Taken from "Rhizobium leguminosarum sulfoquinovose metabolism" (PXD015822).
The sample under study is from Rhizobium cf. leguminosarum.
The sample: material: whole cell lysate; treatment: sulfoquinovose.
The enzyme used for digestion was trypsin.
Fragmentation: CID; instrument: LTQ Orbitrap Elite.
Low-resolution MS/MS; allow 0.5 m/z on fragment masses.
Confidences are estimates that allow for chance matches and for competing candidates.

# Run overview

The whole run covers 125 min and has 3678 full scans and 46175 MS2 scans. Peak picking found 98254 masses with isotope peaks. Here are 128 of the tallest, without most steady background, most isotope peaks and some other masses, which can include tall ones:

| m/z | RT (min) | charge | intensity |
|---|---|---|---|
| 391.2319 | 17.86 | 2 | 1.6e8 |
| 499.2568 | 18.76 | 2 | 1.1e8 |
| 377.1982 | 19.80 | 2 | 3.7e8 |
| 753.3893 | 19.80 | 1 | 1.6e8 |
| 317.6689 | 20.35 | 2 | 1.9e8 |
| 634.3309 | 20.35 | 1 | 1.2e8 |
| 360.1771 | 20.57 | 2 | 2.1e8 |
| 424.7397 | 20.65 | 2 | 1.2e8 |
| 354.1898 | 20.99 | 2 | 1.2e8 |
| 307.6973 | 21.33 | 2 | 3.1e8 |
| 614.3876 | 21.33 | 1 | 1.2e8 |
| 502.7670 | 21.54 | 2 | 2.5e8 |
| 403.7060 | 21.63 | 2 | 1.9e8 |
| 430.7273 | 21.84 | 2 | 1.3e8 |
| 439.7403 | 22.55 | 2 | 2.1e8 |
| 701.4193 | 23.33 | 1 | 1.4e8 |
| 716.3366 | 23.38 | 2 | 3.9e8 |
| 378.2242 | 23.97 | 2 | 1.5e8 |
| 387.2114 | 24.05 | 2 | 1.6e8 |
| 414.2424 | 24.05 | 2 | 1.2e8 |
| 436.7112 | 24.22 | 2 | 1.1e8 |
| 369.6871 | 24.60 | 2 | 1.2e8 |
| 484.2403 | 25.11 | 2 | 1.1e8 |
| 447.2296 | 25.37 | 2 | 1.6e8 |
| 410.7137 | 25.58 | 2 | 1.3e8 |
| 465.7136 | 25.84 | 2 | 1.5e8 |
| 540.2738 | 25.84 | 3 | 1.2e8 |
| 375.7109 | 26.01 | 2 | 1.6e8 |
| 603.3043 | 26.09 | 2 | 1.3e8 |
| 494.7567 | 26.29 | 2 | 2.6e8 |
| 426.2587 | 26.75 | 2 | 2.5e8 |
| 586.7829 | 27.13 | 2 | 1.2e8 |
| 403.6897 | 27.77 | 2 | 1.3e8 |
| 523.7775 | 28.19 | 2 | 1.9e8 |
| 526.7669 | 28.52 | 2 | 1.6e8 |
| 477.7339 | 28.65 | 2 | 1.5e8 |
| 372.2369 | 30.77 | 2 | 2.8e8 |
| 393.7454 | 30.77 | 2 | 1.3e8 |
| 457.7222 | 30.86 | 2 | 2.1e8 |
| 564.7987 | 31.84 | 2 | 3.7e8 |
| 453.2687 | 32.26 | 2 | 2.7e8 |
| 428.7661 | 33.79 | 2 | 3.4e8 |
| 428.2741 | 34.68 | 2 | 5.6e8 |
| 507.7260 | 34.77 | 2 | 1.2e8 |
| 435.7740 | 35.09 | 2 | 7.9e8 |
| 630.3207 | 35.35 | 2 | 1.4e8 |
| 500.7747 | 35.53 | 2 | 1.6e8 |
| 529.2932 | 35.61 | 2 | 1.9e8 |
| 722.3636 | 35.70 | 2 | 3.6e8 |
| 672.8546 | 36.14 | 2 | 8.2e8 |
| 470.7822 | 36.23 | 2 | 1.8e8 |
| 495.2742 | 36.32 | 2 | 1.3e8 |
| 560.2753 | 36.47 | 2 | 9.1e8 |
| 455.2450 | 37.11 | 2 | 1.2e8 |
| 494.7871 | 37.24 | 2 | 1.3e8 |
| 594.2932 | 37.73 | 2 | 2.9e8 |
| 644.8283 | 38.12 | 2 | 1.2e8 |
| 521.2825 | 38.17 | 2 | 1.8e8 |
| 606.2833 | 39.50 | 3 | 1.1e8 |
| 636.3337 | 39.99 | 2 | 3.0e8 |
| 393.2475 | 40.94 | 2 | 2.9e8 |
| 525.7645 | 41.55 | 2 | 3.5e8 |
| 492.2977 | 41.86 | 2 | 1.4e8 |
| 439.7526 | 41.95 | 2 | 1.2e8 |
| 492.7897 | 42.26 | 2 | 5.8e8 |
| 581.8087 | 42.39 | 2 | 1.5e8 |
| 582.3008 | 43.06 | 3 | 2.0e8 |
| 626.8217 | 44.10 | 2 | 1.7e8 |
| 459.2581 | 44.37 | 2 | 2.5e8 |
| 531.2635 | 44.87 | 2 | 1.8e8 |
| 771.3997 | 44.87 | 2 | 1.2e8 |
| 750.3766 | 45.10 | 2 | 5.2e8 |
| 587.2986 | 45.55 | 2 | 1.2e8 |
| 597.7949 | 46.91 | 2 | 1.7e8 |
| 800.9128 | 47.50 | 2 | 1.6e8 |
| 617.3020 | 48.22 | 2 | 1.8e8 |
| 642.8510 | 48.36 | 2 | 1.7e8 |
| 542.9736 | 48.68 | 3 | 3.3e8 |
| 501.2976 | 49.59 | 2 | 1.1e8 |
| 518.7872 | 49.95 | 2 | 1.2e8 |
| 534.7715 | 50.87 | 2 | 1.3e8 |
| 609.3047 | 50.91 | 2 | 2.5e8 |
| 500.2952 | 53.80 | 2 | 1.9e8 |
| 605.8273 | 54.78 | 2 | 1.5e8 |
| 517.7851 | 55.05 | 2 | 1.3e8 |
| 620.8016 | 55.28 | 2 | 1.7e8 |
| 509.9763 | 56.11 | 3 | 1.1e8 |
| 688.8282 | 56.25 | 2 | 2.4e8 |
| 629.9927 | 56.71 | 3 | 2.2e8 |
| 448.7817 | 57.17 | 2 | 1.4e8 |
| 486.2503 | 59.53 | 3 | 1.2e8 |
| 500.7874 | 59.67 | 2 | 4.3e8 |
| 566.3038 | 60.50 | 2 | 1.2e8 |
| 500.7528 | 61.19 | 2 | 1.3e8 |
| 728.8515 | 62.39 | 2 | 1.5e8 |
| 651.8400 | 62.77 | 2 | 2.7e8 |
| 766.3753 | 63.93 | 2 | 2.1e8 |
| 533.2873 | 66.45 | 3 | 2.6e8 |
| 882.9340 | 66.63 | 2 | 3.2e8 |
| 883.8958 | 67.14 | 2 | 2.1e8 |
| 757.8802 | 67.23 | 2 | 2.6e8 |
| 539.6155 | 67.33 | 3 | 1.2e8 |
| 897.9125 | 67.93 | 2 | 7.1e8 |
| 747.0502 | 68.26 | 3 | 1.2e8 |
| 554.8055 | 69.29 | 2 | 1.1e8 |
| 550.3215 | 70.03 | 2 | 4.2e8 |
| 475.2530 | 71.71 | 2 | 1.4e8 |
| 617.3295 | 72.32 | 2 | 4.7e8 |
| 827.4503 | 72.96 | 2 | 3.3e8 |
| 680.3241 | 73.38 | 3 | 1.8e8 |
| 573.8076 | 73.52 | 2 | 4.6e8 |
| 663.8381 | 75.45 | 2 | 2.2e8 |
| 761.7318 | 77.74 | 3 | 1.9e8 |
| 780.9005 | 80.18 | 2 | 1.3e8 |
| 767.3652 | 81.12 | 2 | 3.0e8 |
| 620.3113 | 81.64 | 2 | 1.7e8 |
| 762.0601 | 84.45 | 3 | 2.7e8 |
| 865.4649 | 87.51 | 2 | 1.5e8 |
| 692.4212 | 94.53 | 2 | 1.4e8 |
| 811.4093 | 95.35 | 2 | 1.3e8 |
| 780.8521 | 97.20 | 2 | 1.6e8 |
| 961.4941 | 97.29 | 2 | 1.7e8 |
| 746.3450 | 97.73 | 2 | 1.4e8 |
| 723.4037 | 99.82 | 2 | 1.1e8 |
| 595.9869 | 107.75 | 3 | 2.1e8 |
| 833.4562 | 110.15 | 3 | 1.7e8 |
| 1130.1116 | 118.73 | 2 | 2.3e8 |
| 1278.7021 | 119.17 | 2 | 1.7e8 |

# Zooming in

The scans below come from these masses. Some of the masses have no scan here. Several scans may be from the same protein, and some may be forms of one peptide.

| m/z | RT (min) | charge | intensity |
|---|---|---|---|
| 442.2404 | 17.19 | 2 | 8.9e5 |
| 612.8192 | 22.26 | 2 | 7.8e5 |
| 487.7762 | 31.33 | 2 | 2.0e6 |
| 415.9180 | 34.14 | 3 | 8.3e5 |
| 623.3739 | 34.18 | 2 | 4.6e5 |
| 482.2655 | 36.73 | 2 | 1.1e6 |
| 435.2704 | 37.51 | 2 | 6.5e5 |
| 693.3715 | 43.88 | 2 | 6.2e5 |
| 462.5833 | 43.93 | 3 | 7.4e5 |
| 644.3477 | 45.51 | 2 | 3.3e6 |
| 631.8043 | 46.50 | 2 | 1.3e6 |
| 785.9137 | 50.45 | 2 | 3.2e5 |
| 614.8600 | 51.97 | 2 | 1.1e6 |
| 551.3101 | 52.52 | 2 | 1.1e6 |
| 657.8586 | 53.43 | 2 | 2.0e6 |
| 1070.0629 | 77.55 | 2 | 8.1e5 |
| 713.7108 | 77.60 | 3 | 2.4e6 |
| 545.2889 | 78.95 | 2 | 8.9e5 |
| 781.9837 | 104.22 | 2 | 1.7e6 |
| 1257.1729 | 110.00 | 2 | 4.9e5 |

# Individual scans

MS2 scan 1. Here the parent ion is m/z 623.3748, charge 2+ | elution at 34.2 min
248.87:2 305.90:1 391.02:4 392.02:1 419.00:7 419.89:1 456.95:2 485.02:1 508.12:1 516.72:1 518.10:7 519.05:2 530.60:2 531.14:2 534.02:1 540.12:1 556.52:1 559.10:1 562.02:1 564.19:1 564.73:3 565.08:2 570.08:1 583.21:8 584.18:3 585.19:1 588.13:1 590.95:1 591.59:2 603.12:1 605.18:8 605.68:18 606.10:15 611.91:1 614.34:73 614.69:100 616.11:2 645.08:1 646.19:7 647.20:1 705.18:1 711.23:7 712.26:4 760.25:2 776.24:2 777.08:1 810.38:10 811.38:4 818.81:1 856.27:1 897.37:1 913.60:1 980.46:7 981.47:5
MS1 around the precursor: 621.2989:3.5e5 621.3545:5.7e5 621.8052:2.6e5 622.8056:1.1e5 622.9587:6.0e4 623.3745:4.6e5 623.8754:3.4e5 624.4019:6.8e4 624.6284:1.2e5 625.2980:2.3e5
Candidate sequences:
#1 QHGIVQPIVVR (prob. 98%)
From: ParB/RepB/Spo0J family partition protein (HLI17_05205, A0A7Y2R202, Rhizobium laguerreae)
What each peak is:
- precursor-H2O 2+, 614.69
- y7, 810.38
- y5, 583.21
- y9, 980.46
- b4-NH3, 419.00
- b6-NH3, 646.19
- y6, 711.23
- b5-NH3, 518.10
- y9 13C, 981.47
- y7 13C, 811.38
- y6 13C, 712.26
- y5 13C, 584.18
- b2-NH3, 248.87
- b5-NH3 13C, 519.05
- b6-NH3 13C, 647.20
- b4-NH3 13C, 419.89

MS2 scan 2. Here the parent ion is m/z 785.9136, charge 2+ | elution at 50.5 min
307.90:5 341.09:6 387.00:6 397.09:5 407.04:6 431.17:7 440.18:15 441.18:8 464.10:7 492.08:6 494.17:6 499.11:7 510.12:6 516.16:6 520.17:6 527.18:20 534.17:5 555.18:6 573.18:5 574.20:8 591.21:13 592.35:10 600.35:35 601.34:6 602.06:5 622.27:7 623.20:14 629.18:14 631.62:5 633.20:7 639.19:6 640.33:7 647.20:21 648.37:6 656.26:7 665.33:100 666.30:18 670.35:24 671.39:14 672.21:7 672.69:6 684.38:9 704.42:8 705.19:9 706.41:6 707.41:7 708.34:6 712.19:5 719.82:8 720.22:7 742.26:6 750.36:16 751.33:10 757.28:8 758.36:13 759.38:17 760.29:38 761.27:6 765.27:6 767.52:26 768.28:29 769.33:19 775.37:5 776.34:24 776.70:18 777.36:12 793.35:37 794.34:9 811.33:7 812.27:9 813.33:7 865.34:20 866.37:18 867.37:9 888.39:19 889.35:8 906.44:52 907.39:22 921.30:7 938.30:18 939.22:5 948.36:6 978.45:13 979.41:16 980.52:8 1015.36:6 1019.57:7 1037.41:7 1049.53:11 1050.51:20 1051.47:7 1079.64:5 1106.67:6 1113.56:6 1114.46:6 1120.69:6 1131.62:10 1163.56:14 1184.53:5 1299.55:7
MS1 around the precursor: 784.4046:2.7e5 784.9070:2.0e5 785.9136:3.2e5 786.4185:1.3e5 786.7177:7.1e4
Candidate sequences:
#1 SYAETLIQPQPAPR (prob. 99%)
From: Amino acid ABC transporter permease (A4U53_07860, A0A179BB97, Rhizobium leguminosarum)
What each peak is:
- y6, 665.33
- y8, 906.44
- b7-H2O, 760.29
- y7, 793.35
- y7-NH3, 776.34
- y8 13C, 907.39
- b6-H2O, 647.20
- b8-H2O, 888.39
- y6 13C, 666.30
- a7, 750.36
- y4, 440.18
- b10, 1131.62
- y7 13C, 794.34
- b12, 1299.55
- y9, 1019.57
- b10-H2O, 1113.56
- y10, 1120.69
- b7-H2O 13C, 761.27
- y7-H2O, 775.37
- b5-H2O, 534.17

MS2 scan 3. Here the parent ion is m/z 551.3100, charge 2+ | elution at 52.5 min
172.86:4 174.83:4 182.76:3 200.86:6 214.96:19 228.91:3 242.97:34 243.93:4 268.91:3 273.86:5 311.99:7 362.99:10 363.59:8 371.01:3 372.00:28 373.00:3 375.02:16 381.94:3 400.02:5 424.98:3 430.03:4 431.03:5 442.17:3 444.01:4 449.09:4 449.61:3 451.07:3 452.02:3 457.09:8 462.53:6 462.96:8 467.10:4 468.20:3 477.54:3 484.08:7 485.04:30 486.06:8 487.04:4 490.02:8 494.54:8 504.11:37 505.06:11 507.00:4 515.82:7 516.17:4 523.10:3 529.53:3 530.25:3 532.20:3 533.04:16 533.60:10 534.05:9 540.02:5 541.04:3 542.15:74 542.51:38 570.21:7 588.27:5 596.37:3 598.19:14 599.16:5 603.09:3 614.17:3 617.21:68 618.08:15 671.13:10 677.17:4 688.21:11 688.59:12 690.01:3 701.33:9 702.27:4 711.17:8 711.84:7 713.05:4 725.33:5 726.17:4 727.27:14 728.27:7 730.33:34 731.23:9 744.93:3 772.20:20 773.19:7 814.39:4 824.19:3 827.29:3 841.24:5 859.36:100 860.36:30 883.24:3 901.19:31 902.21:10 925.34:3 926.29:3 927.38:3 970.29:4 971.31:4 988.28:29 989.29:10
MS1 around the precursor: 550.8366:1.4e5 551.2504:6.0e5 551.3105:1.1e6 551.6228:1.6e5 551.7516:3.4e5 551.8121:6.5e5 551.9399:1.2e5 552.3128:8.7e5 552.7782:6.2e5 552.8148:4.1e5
Candidate sequences:
#1 IEEILETVR (prob. 99%)
From: Urea ABC transporter ATP-binding protein UrtD (urtD, A0A3S3XZE6, Rhizobium leguminosarum)
What each peak is:
- y7, 859.36
- precursor-H2O 2+, 542.15
- y5, 617.21
- y4, 504.11
- y6, 730.33
- b2, 242.97
- y7 13C, 860.36
- b4, 485.04
- y8, 988.28
- b3, 372.00
- a2, 214.96
- y3, 375.02
- y5 13C, 618.08
- b5, 598.19
- b6, 727.27
- y4 13C, 505.06
- y8 13C, 989.29
- y6 13C, 731.23
- a4, 457.09
- y8 2+, 494.54
- b6 13C, 728.27
- a5, 570.21
- b4-H2O, 467.10
- b8, 927.38
- b3 13C, 373.00

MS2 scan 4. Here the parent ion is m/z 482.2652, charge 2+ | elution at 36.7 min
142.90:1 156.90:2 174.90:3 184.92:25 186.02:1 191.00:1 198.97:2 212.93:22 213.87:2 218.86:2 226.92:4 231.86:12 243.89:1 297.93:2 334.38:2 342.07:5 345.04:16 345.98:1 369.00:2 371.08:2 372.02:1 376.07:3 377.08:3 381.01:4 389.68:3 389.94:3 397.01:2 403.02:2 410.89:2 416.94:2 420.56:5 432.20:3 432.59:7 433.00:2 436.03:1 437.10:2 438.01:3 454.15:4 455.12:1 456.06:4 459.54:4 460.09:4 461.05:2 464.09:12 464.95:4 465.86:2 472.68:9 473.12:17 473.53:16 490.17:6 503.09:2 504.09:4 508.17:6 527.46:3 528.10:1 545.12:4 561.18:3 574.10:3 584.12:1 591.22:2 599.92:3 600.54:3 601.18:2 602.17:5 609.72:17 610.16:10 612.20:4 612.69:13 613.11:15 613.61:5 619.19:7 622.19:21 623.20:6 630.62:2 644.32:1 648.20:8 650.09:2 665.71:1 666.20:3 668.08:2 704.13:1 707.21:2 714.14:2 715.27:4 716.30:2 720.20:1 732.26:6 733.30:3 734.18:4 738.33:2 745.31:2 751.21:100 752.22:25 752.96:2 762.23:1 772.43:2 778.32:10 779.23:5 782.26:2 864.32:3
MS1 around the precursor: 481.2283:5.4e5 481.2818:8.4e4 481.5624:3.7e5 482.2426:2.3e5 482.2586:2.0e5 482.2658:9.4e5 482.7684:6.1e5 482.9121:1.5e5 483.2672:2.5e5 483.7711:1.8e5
Candidate sequences:
#1 VIENYLGR (prob. 99%)
From: Urea ABC transporter ATP-binding protein UrtD (urtD, A0A3S3XZE6, Rhizobium leguminosarum)
What each peak is:
- y6, 751.21
- a2, 184.92
- y6 13C, 752.22
- b2, 212.93
- y5, 622.19
- precursor-H2O 2+, 473.12
- y3, 345.04
- y2, 231.86
- b5, 619.19
- y4-H2O, 490.17
- b6, 732.26
- y5 13C, 623.20
- y4, 508.17
- b3, 342.07
- b5-NH3, 602.17
- b6-NH3, 715.27
- y6-NH3, 734.18
- b4, 456.06
- y7, 864.32
- b4-H2O, 438.01
- y1, 174.90
- b5-H2O, 601.18
- a5, 591.22
- b6-NH3 13C, 716.30

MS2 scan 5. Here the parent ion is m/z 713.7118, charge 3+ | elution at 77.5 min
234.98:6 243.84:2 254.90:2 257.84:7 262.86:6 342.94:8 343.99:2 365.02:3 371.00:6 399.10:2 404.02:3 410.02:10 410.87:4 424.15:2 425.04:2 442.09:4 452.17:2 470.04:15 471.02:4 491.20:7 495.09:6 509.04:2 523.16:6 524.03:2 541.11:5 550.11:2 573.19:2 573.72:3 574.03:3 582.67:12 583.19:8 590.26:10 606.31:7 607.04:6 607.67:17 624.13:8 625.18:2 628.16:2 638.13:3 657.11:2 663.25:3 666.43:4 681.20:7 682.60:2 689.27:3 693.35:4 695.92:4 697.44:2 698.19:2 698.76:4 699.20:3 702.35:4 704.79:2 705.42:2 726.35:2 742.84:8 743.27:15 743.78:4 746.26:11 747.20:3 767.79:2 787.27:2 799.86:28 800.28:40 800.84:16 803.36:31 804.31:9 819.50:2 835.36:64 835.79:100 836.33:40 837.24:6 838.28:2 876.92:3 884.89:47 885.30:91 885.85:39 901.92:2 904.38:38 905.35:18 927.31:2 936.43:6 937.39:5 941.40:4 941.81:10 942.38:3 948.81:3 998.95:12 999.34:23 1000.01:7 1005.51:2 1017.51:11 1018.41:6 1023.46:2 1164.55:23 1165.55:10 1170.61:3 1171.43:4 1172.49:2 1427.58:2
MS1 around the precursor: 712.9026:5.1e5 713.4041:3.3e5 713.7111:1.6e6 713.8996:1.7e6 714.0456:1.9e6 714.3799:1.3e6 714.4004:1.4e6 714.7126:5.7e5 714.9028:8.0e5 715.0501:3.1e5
Candidate sequences:
#1 AADIVANAPVTDHNFFLVPK (prob. 99%)
From: Aspartyl/glutamyl-tRNA(Asn/Gln) amidotransferase subunit C (gatC, B5ZMI9, Rhizobium leguminosarum)
What each peak is:
- y15 2+, 835.79
- y16 2+, 885.30
- y14 2+, 800.28
- y18 2+, 999.34
- y13 2+, 743.27
- b5, 470.04
- y17 2+, 941.81
- b5 13C, 471.02
- b11, 1023.46
- b8, 726.35

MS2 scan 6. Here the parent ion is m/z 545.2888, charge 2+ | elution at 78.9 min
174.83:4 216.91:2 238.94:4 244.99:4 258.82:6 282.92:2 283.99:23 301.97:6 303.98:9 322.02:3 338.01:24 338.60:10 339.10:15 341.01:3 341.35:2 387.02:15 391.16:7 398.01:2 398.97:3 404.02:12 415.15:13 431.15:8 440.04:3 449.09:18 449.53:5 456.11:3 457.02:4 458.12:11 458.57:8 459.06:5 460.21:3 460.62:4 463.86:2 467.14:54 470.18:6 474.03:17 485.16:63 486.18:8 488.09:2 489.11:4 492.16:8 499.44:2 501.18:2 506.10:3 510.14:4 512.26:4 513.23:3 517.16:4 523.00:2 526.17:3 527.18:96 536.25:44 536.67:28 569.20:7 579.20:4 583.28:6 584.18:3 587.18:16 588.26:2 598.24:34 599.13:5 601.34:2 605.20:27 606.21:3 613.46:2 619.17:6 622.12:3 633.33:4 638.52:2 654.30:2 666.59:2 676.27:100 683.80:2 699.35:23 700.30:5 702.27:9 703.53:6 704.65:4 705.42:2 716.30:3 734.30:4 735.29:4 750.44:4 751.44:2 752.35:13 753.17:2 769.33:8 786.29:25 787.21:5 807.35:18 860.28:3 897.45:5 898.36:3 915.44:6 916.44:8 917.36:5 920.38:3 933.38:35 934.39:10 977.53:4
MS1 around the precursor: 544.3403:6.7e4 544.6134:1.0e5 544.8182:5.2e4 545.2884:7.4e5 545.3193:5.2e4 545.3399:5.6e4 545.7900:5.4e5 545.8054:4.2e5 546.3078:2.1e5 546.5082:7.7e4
Candidate sequences:
#1 GVFSTLFYR (prob. 99%)
From: Urea ABC transporter ATP-binding protein UrtD (urtD, A0A3S3XZE6, Rhizobium leguminosarum)
What each peak is:
- y3, 485.16
- y3-H2O or y7 2+, 467.14
- precursor-H2O 2+, 536.25
- y7, 933.38
- y4, 598.24
- b6, 605.20
- y6, 786.29
- y2, 338.01
- y5, 699.35
- b6-H2O, 587.18
- b7, 752.35
- y7 13C, 934.39
- b3, 303.98
- y3 13C, 486.18
- y7-NH3, 916.44
- b5, 492.16
- y6-NH3, 769.33
- b4, 391.16
- y4 13C, 599.13
- y6 13C, 787.21
- y5 13C, 700.30
- b8-H2O, 897.45
- y7-NH3 13C, 917.36
- b7-H2O, 734.30
- b8-H2O 13C, 898.36
- b6 13C, 606.21
- b7 13C, 753.17
- b6-H2O 13C, 588.26

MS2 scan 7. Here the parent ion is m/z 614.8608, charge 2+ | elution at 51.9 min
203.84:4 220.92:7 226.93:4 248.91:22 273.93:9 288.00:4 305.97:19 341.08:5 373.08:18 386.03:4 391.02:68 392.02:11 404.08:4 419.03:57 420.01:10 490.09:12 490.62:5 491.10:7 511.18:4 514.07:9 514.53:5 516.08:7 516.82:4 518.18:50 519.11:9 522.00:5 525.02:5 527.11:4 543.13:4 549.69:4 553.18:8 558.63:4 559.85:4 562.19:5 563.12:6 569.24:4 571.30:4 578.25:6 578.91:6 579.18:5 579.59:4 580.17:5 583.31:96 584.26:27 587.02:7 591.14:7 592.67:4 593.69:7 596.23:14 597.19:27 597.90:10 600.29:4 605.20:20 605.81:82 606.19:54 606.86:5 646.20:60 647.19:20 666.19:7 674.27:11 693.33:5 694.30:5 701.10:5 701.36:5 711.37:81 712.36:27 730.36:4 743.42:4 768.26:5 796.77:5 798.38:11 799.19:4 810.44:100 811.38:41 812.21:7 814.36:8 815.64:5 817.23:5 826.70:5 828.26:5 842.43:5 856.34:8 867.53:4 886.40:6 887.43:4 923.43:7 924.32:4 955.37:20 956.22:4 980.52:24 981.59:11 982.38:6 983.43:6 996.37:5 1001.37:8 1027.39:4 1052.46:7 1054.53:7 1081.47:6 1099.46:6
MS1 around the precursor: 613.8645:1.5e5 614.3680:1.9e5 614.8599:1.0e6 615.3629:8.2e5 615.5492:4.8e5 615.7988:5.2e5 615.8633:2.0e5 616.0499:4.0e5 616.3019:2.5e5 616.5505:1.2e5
Against scan 1, this peptide measures about 17.03 Da lighter. Shared peaks include scan 1's y5, y6, y7 and y9.
Candidate sequences:
#1 [Gln->pyro-Glu]-QHGIVQPIVVR (prob. 99%)
From: ParB/RepB/Spo0J family partition protein (HLI17_05205, A0A7Y2R202, Rhizobium laguerreae)
What each peak is:
- y7, 810.44
- y5, 583.31
- precursor-H2O 2+, 605.81
- y6, 711.37
- b6, 646.20
- b4, 419.03
- b5, 518.18
- y7 13C, 811.38
- y6 13C, 712.36
- y5 13C, 584.26
- y9, 980.52
- b2, 248.91
- b6 13C, 647.19
- b9, 955.37
- b3, 305.97
- y3, 373.08
- y9 13C, 981.59
- b4 13C, 420.01
- b5 13C, 519.11
- y2, 273.93
- b8, 856.34
- y8, 923.43
- b10, 1054.53
- a2, 220.92
- y6-NH3, 694.30
- y6-H2O, 693.33
- b9 13C, 956.22
- y8 13C, 924.32
- b3-H2O, 288.00

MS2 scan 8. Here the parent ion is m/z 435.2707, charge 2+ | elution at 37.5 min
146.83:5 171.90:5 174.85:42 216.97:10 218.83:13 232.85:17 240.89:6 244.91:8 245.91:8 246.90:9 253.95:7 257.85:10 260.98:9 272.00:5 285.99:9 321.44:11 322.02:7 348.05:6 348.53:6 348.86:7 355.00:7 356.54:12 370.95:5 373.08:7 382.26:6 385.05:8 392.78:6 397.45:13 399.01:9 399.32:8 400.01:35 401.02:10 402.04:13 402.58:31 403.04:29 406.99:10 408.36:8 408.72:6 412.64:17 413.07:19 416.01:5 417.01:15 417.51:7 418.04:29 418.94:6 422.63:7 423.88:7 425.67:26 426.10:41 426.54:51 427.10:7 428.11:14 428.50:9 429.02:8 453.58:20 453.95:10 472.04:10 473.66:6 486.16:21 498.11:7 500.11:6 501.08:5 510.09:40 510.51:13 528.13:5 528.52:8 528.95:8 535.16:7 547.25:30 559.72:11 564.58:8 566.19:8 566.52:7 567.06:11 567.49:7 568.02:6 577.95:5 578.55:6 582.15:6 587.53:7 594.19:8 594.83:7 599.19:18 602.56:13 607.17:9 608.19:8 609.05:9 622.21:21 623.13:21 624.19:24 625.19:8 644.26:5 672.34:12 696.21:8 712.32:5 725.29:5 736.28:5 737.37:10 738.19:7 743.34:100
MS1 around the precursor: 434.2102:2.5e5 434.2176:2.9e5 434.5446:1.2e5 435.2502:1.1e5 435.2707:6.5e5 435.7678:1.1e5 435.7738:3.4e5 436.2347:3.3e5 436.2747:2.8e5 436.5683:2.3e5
Candidate sequences: unassigned

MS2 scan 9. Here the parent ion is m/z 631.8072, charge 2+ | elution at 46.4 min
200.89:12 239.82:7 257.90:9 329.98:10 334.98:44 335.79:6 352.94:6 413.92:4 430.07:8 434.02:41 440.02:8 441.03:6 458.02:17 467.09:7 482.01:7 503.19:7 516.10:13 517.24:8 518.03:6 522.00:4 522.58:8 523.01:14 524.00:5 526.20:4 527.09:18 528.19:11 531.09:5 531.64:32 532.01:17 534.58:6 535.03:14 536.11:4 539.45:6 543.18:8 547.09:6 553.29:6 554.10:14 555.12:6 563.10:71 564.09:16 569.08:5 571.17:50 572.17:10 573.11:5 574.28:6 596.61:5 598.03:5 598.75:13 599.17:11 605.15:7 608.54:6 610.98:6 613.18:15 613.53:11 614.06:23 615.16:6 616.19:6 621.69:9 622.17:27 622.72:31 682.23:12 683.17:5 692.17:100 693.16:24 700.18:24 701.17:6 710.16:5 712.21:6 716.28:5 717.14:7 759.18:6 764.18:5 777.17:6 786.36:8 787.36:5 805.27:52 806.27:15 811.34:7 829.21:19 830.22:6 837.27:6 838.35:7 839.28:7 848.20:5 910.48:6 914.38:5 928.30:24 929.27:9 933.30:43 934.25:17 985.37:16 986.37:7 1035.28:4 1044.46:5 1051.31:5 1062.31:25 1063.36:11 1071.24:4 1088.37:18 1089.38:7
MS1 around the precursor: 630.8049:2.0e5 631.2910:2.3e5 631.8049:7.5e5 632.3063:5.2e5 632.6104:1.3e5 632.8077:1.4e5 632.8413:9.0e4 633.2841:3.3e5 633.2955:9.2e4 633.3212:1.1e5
Candidate sequences:
#1 SLEQLEEVC[Carbamidomethyl]R (prob. 99%)
From: ParB/RepB/Spo0J family partition protein (HLI17_05205, A0A7Y2R202, Rhizobium laguerreae)
What each peak is:
- y5, 692.17
- y4, 563.10
- y6, 805.27
- b5, 571.17
- y2, 334.98
- y7, 933.30
- y3, 434.02
- y8 2+, 531.64
- precursor-H2O 2+, 622.72
- y8, 1062.31
- y5 13C, 693.16
- b6, 700.18
- b8, 928.30
- b7, 829.21
- b9, 1088.37
- b4, 458.02
- y7 13C, 934.25
- y4 13C, 564.09
- y6 13C, 806.27
- b5-NH3, 554.10
- b2, 200.89
- b6-H2O, 682.23
- y8 13C, 1063.36
- b3, 329.98
- b5 13C, 572.17
- b8 13C, 929.27
- a4, 430.07
- a5, 543.18
- b4-H2O, 440.02
- b9 13C, 1089.38
- y7 2+, 467.09
- b7 13C, 830.22
- b6 13C, 701.17
- b5-NH3 13C, 555.12
- b9-NH3, 1071.24

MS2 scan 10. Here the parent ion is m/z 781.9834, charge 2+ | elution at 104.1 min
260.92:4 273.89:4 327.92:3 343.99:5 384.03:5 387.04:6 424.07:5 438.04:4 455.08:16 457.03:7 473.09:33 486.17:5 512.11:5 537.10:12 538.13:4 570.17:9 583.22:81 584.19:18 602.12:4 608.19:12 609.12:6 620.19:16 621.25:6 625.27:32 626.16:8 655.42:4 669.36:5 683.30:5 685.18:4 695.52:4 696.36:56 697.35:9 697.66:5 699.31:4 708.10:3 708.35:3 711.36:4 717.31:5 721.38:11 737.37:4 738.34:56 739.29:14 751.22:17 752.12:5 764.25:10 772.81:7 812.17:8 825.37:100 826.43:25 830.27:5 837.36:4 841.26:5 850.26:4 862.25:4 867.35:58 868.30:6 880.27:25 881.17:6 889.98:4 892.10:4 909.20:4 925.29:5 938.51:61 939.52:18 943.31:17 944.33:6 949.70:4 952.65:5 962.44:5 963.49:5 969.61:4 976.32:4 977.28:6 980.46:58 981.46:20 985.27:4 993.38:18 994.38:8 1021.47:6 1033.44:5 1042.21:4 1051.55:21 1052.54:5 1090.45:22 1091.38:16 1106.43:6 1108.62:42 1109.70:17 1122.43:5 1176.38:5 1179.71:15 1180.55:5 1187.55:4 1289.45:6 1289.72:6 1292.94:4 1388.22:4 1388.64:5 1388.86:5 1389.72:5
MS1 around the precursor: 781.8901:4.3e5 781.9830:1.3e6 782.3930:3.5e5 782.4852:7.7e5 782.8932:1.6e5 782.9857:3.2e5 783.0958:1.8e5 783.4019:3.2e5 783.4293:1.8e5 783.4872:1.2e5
Candidate sequences:
#1 AAQLAGLIEIPVIVR (prob. 99%)
From: ParB/RepB/Spo0J family partition protein (HLI17_05205, A0A7Y2R202, Rhizobium laguerreae)
What each peak is:
- y7, 825.37
- y5, 583.22
- y8, 938.51
- b9, 867.35
- b10, 980.46
- y6, 696.36
- b8, 738.34
- y10, 1108.62
- b7, 625.27
- y7 13C, 826.43
- y9, 1051.55
- b10 13C, 981.46
- y5 13C, 584.19
- y8 13C, 939.52
- y10 13C, 1109.70
- b5, 455.08
- y11, 1179.71
- b8 13C, 739.29
- b7-NH3, 608.19
- b8-NH3, 721.38
- y6 13C, 697.35
- b7 13C, 626.16
- b9 13C, 868.30
- b13, 1289.72
- b7-NH3 13C, 609.12
- y9 13C, 1052.54
- b10-NH3, 963.49
- b14 13C, 1389.72
- b14, 1388.86
- b10-H2O, 962.44
- y4, 486.17
- b6, 512.11
- y11 13C, 1180.55
- b4, 384.03
- b9-NH3, 850.26
- b5-NH3, 438.04

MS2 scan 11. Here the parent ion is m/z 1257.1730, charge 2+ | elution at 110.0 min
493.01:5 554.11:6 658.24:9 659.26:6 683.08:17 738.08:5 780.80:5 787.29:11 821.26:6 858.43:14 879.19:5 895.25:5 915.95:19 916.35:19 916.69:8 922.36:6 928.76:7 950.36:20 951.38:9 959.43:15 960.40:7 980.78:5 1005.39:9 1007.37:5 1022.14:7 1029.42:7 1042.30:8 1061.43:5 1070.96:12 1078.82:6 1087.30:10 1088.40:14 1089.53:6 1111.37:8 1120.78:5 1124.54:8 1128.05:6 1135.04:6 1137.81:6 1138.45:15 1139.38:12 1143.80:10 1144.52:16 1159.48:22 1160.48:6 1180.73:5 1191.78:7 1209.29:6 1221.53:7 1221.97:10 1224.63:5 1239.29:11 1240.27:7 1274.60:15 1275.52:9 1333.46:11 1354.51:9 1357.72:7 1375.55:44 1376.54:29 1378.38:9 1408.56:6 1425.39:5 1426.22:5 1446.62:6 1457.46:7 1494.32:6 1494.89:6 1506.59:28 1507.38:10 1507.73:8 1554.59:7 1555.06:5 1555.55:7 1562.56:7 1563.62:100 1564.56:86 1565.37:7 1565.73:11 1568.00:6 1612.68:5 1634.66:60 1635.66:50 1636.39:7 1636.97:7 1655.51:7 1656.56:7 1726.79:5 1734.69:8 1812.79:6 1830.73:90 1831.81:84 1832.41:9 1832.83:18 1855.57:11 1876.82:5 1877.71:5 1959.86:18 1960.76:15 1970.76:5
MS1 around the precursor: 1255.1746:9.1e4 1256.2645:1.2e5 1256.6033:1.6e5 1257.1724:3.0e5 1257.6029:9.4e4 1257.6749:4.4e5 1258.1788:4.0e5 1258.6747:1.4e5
Candidate sequences:
#1 LLLVDEPVAGMTDAETAETAILLK (prob. 99%)
From: Urea ABC transporter ATP-binding protein UrtD (urtD, A0A3S3XZE6, Rhizobium leguminosarum)
What each peak is:
- y15, 1563.62
- y18, 1830.73
- y15 13C, 1564.56
- y18 13C, 1831.81
- y16, 1634.66
- y16 13C, 1635.66
- y13, 1375.55
- y13 13C, 1376.54
- y14, 1506.59
- y11, 1159.48
- b9, 950.36
- y18 2+, 915.95
- y19, 1959.86
- y9, 959.43
- y19 13C, 1960.76
- b11, 1138.45
- y12, 1274.60
- y10, 1088.40
- y8, 858.43
- b11 13C, 1139.38
- y7, 787.29
- y22 2+, 1143.80
- y21 2+, 1087.30
- b9 13C, 951.38
- y12 13C, 1275.52
- b13, 1354.51
- y6, 658.24
- b16 13C, 1656.56
- y9 13C, 960.40
- b16, 1655.51
- b15, 1554.59
- b12-H2O, 1221.53
- y18-H2O, 1812.79
- y10 13C, 1089.53
- b5, 554.11
- a9, 922.36
- y11 13C, 1160.48
- b17, 1726.79
- b10, 1007.37

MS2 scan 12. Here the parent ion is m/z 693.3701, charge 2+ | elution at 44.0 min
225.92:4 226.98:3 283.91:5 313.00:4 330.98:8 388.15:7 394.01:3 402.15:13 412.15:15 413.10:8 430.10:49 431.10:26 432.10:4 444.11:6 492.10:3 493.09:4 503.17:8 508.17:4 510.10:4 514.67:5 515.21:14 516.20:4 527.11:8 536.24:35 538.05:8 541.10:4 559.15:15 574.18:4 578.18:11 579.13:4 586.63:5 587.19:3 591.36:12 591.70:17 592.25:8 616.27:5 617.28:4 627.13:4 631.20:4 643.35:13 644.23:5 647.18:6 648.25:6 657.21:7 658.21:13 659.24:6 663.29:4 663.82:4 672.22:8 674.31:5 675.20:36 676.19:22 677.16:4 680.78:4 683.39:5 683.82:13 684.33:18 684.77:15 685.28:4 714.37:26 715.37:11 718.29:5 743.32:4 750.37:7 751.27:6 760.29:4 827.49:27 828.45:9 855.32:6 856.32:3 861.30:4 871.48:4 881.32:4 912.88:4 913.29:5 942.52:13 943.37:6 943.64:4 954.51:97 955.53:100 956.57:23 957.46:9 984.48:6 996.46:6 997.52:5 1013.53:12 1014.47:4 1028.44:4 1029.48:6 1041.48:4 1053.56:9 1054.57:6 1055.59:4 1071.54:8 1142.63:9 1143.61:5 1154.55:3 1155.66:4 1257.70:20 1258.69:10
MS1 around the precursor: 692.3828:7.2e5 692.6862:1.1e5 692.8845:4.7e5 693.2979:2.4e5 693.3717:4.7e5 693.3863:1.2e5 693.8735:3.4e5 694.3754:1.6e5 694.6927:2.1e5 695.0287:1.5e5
Candidate sequences:
#1 KDEADIAQLGIGR (prob. 99%)
From: Urea ABC transporter ATP-binding protein UrtD (urtD, A0A3S3XZE6, Rhizobium leguminosarum)
What each peak is:
- y8, 827.49
- y7, 714.37
- y12, 1257.70
- precursor-H2O 2+, 684.33
- b5, 559.15
- y5, 515.21
- y4, 402.15
- y9, 942.52
- y6, 643.35
- y10, 1013.53
- y7 13C, 715.37
- y12 13C, 1258.69
- y8 13C, 828.45
- y11, 1142.63
- b6, 672.22
- y9 13C, 943.37
- b4, 444.11
- y10-NH3, 996.46
- b9, 984.48
- y11 13C, 1143.61
- y6 13C, 644.23
- y10-NH3 13C, 997.52
- y5 13C, 516.20
- y10 13C, 1014.47
- b5-H2O, 541.10
- b8, 871.48
- b7, 743.32
- b10, 1041.48
- b11, 1154.55

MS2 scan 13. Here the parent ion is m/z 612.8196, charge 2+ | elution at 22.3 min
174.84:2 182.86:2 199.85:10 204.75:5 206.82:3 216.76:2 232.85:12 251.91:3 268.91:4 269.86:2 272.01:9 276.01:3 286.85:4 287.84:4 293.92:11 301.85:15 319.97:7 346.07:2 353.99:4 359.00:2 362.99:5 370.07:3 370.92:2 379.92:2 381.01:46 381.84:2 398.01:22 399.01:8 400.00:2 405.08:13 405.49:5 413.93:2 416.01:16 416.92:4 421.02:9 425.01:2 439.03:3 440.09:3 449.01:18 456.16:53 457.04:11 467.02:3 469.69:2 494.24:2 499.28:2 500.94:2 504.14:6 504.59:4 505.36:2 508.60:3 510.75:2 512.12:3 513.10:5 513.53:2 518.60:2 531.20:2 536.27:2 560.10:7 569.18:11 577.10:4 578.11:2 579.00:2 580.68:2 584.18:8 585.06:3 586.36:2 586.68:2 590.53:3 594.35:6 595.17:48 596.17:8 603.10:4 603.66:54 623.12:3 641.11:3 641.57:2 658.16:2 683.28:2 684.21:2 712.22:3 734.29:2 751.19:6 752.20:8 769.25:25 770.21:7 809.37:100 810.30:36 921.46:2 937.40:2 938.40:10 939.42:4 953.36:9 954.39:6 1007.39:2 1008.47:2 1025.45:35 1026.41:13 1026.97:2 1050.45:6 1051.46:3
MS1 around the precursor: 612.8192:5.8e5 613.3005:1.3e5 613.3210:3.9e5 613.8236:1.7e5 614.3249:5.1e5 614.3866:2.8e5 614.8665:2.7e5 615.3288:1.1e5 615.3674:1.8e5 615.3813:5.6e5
Candidate sequences:
#1 AQSEPQQPALR (prob. 99%)
From: ParB/RepB/Spo0J family partition protein (HLI17_05205, A0A7Y2R202, Rhizobium laguerreae)
What each peak is:
- y7, 809.37
- precursor-H2O 2+, 603.66
- y4, 456.16
- y7 13C, 810.30
- y9, 1025.45
- b7, 769.25
- b4-H2O, 398.01
- b4, 416.01
- y9 13C, 1026.41
- y7 2+, 405.08
- y4 13C, 457.04
- y8, 938.40
- b7-NH3, 752.20
- y5, 584.18
- b7 13C, 770.21
- b7-H2O, 751.19
- b10, 1050.45
- b5, 513.10
- b4 13C, 416.92
- y8 13C, 939.42
- b6-H2O, 623.12
- y5 13C, 585.06
- b10 13C, 1051.46
- b6, 641.11
- y9-NH3, 1008.47
- y8 2+, 469.69
- b9, 937.40

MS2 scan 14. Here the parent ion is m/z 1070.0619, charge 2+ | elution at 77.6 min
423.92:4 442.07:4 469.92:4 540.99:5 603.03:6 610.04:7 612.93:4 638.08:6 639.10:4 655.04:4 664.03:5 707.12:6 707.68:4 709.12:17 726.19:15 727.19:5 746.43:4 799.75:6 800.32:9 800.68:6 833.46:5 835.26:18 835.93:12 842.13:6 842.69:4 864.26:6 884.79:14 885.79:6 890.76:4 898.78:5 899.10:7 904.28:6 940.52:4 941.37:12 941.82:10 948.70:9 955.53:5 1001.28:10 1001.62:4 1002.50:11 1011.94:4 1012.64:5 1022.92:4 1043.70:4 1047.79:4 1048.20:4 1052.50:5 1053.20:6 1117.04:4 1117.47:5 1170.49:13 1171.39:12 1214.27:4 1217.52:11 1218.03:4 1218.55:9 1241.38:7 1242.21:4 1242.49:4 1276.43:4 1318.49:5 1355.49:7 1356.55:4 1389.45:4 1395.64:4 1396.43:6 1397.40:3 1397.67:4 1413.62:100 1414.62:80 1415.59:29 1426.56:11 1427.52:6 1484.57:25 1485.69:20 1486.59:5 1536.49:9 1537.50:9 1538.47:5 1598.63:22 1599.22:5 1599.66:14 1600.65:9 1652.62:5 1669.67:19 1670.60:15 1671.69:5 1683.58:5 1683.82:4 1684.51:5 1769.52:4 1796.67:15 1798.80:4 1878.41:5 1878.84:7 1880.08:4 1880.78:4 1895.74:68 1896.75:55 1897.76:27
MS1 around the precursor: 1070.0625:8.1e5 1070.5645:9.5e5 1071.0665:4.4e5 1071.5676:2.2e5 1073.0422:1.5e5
The same neutral mass as scan 5, at another charge and at about the same time. Shared peaks include that scan's b8, y14 2+ and y17 2+.
Candidate sequences:
#1 AADIVANAPVTDHNFFLVPK (prob. 99%)
From: Aspartyl/glutamyl-tRNA(Asn/Gln) amidotransferase subunit C (gatC, B5ZMI9, Rhizobium leguminosarum)
What each peak is:
- y12, 1413.62
- y12 13C, 1414.62
- b18, 1895.74
- b18 13C, 1896.75
- y13, 1484.57
- y14, 1598.63
- y13 13C, 1485.69
- y15, 1669.67
- y15 2+, 835.26
- b8-NH3, 709.12
- y15 13C, 1670.60
- b17, 1796.67
- b8, 726.19
- y16 2+, 884.79
- y17 2+, 941.37
- y10, 1217.52
- y8, 1001.28
- y14 2+, 800.32
- b15 13C, 1537.50
- b15, 1536.49
- b18-NH3, 1878.84
- b10-H2O, 904.28
- y7, 864.26
- y15-NH3, 1652.62
- b16, 1683.58
- b8 13C, 727.19
- b6, 540.99
- b7, 655.04
- b14, 1389.45
- a5, 442.07
- y12-H2O, 1395.64

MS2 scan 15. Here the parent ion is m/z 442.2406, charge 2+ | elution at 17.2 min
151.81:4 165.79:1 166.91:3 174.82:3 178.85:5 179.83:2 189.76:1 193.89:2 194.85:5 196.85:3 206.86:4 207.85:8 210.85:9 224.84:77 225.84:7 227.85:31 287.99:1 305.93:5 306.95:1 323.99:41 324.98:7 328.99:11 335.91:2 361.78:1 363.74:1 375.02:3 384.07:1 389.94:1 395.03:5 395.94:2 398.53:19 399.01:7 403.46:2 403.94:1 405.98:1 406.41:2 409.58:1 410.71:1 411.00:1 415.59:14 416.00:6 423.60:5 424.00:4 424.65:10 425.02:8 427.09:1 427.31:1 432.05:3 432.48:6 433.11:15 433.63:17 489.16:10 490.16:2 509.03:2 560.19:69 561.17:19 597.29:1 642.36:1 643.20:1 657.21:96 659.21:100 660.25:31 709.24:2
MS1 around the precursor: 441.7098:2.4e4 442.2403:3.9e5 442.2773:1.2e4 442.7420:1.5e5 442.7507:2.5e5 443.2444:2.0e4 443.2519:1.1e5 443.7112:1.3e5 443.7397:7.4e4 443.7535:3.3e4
Candidate sequences:
#1 SHVANSLR (prob. 99%)
From: ParB/RepB/Spo0J family partition protein (HLI17_05205, A0A7Y2R202, Rhizobium laguerreae)
What each peak is:
- y6, 659.21
- b2, 224.84
- y5, 560.19
- b3, 323.99
- y6 13C, 660.25
- y7 2+, 398.53
- y5 13C, 561.17
- precursor-H2O 2+, 433.11
- y4, 489.16
- b4, 395.03
- b3-H2O, 305.93
- b2-H2O, 206.86
- y3, 375.02
- b5, 509.03
- y4 13C, 490.16

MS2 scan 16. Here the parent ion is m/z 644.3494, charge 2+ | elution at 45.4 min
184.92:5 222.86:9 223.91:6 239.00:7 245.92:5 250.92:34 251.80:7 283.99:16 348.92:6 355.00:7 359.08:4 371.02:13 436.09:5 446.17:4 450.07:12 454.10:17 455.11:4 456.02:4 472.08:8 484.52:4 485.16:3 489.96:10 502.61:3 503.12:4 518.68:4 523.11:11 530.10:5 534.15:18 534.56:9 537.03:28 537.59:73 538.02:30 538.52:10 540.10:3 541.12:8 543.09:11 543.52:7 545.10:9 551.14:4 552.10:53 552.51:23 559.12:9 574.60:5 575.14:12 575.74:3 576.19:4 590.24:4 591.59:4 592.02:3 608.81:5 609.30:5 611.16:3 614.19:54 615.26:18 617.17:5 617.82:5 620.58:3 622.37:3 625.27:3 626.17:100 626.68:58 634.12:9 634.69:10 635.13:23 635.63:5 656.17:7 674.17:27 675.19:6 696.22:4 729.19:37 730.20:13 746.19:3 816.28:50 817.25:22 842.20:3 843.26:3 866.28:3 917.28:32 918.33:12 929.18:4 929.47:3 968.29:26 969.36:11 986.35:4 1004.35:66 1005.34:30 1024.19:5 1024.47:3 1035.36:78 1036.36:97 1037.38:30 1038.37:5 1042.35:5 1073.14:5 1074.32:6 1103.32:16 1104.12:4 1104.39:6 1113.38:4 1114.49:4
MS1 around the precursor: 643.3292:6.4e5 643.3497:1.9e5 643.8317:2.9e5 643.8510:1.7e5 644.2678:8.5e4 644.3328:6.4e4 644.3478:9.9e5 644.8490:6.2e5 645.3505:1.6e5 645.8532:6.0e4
Candidate sequences:
#1 ALVSTSDPASLAR (prob. 99%)
From: ParB/RepB/Spo0J family partition protein (HLI17_05205, A0A7Y2R202, Rhizobium laguerreae)
What each peak is:
- y10, 1004.35
- y6, 614.19
- y11 2+, 552.10
- y8, 816.28
- y7, 729.19
- y9, 917.28
- y10 13C, 1005.34
- b7, 674.17
- precursor-H2O 2+, 635.13
- y8 13C, 817.25
- y6 13C, 615.26
- b5-H2O, 454.10
- b3, 283.99
- y11, 1103.32
- y7 13C, 730.20
- b4, 371.02
- y9 13C, 918.33
- b6, 559.12
- b6-H2O, 541.12
- b5, 472.08
- b7-H2O, 656.17
- b7 13C, 675.19
- b11, 1042.35
- b2, 184.92
- y2, 245.92
- y3, 359.08
- y10-H2O, 986.35
- b12, 1113.38
- y4, 446.17
- b11-H2O, 1024.47
- y10 2+, 502.61
- b9, 842.20

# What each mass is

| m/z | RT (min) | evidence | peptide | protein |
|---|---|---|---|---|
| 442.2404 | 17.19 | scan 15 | SHVANSLR | ParB/RepB/Spo0J family partition protein (A0A7Y2R202) |
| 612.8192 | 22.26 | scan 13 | AQSEPQQPALR | ParB/RepB/Spo0J family partition protein (A0A7Y2R202) |
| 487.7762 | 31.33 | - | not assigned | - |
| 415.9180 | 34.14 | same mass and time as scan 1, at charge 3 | QHGIVQPIVVR | ParB/RepB/Spo0J family partition protein (A0A7Y2R202) |
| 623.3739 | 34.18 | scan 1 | QHGIVQPIVVR | ParB/RepB/Spo0J family partition protein (A0A7Y2R202) |
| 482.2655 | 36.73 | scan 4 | VIENYLGR | urtD |
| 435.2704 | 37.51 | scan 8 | not assigned | - |
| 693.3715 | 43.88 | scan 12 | KDEADIAQLGIGR | urtD |
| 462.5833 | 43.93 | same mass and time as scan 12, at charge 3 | KDEADIAQLGIGR | urtD |
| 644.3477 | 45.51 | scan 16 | ALVSTSDPASLAR | ParB/RepB/Spo0J family partition protein (A0A7Y2R202) |
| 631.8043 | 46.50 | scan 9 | SLEQLEEVC[Carbamidomethyl]R | ParB/RepB/Spo0J family partition protein (A0A7Y2R202) |
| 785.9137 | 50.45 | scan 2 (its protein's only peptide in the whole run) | SYAETLIQPQPAPR | Amino acid ABC transporter permease (A0A179BB97) (rests on one peptide) |
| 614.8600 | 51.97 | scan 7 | [Gln->pyro-Glu]-QHGIVQPIVVR | ParB/RepB/Spo0J family partition protein (A0A7Y2R202) |
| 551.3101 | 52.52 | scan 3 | IEEILETVR | urtD |
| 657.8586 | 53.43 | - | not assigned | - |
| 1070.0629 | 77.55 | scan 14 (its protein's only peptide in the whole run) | AADIVANAPVTDHNFFLVPK | gatC (rests on one peptide) |
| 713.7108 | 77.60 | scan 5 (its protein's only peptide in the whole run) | AADIVANAPVTDHNFFLVPK | gatC (rests on one peptide) |
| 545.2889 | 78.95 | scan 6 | GVFSTLFYR | urtD |
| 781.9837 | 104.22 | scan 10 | AAQLAGLIEIPVIVR | ParB/RepB/Spo0J family partition protein (A0A7Y2R202) |
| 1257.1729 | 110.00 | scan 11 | LLLVDEPVAGMTDAETAETAILLK | urtD |

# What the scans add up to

- Scans 1, 7, 9, 10, 13, 15 and 16: 6 peptides of ParB/RepB/Spo0J family partition protein (HLI17_05205, A0A7Y2R202, Rhizobium laguerreae). These scans cover residues 69-79, 97-111, 164-171, 195-207, 229-239 and 279-288 of its 293 residues.
- Scans 3, 4, 6, 11 and 12: 5 peptides of Urea ABC transporter ATP-binding protein UrtD (urtD, A0A3S3XZE6, Rhizobium leguminosarum). These scans cover residues 78-90, 116-124, 133-141, 173-196 and 244-251 of its 251 residues.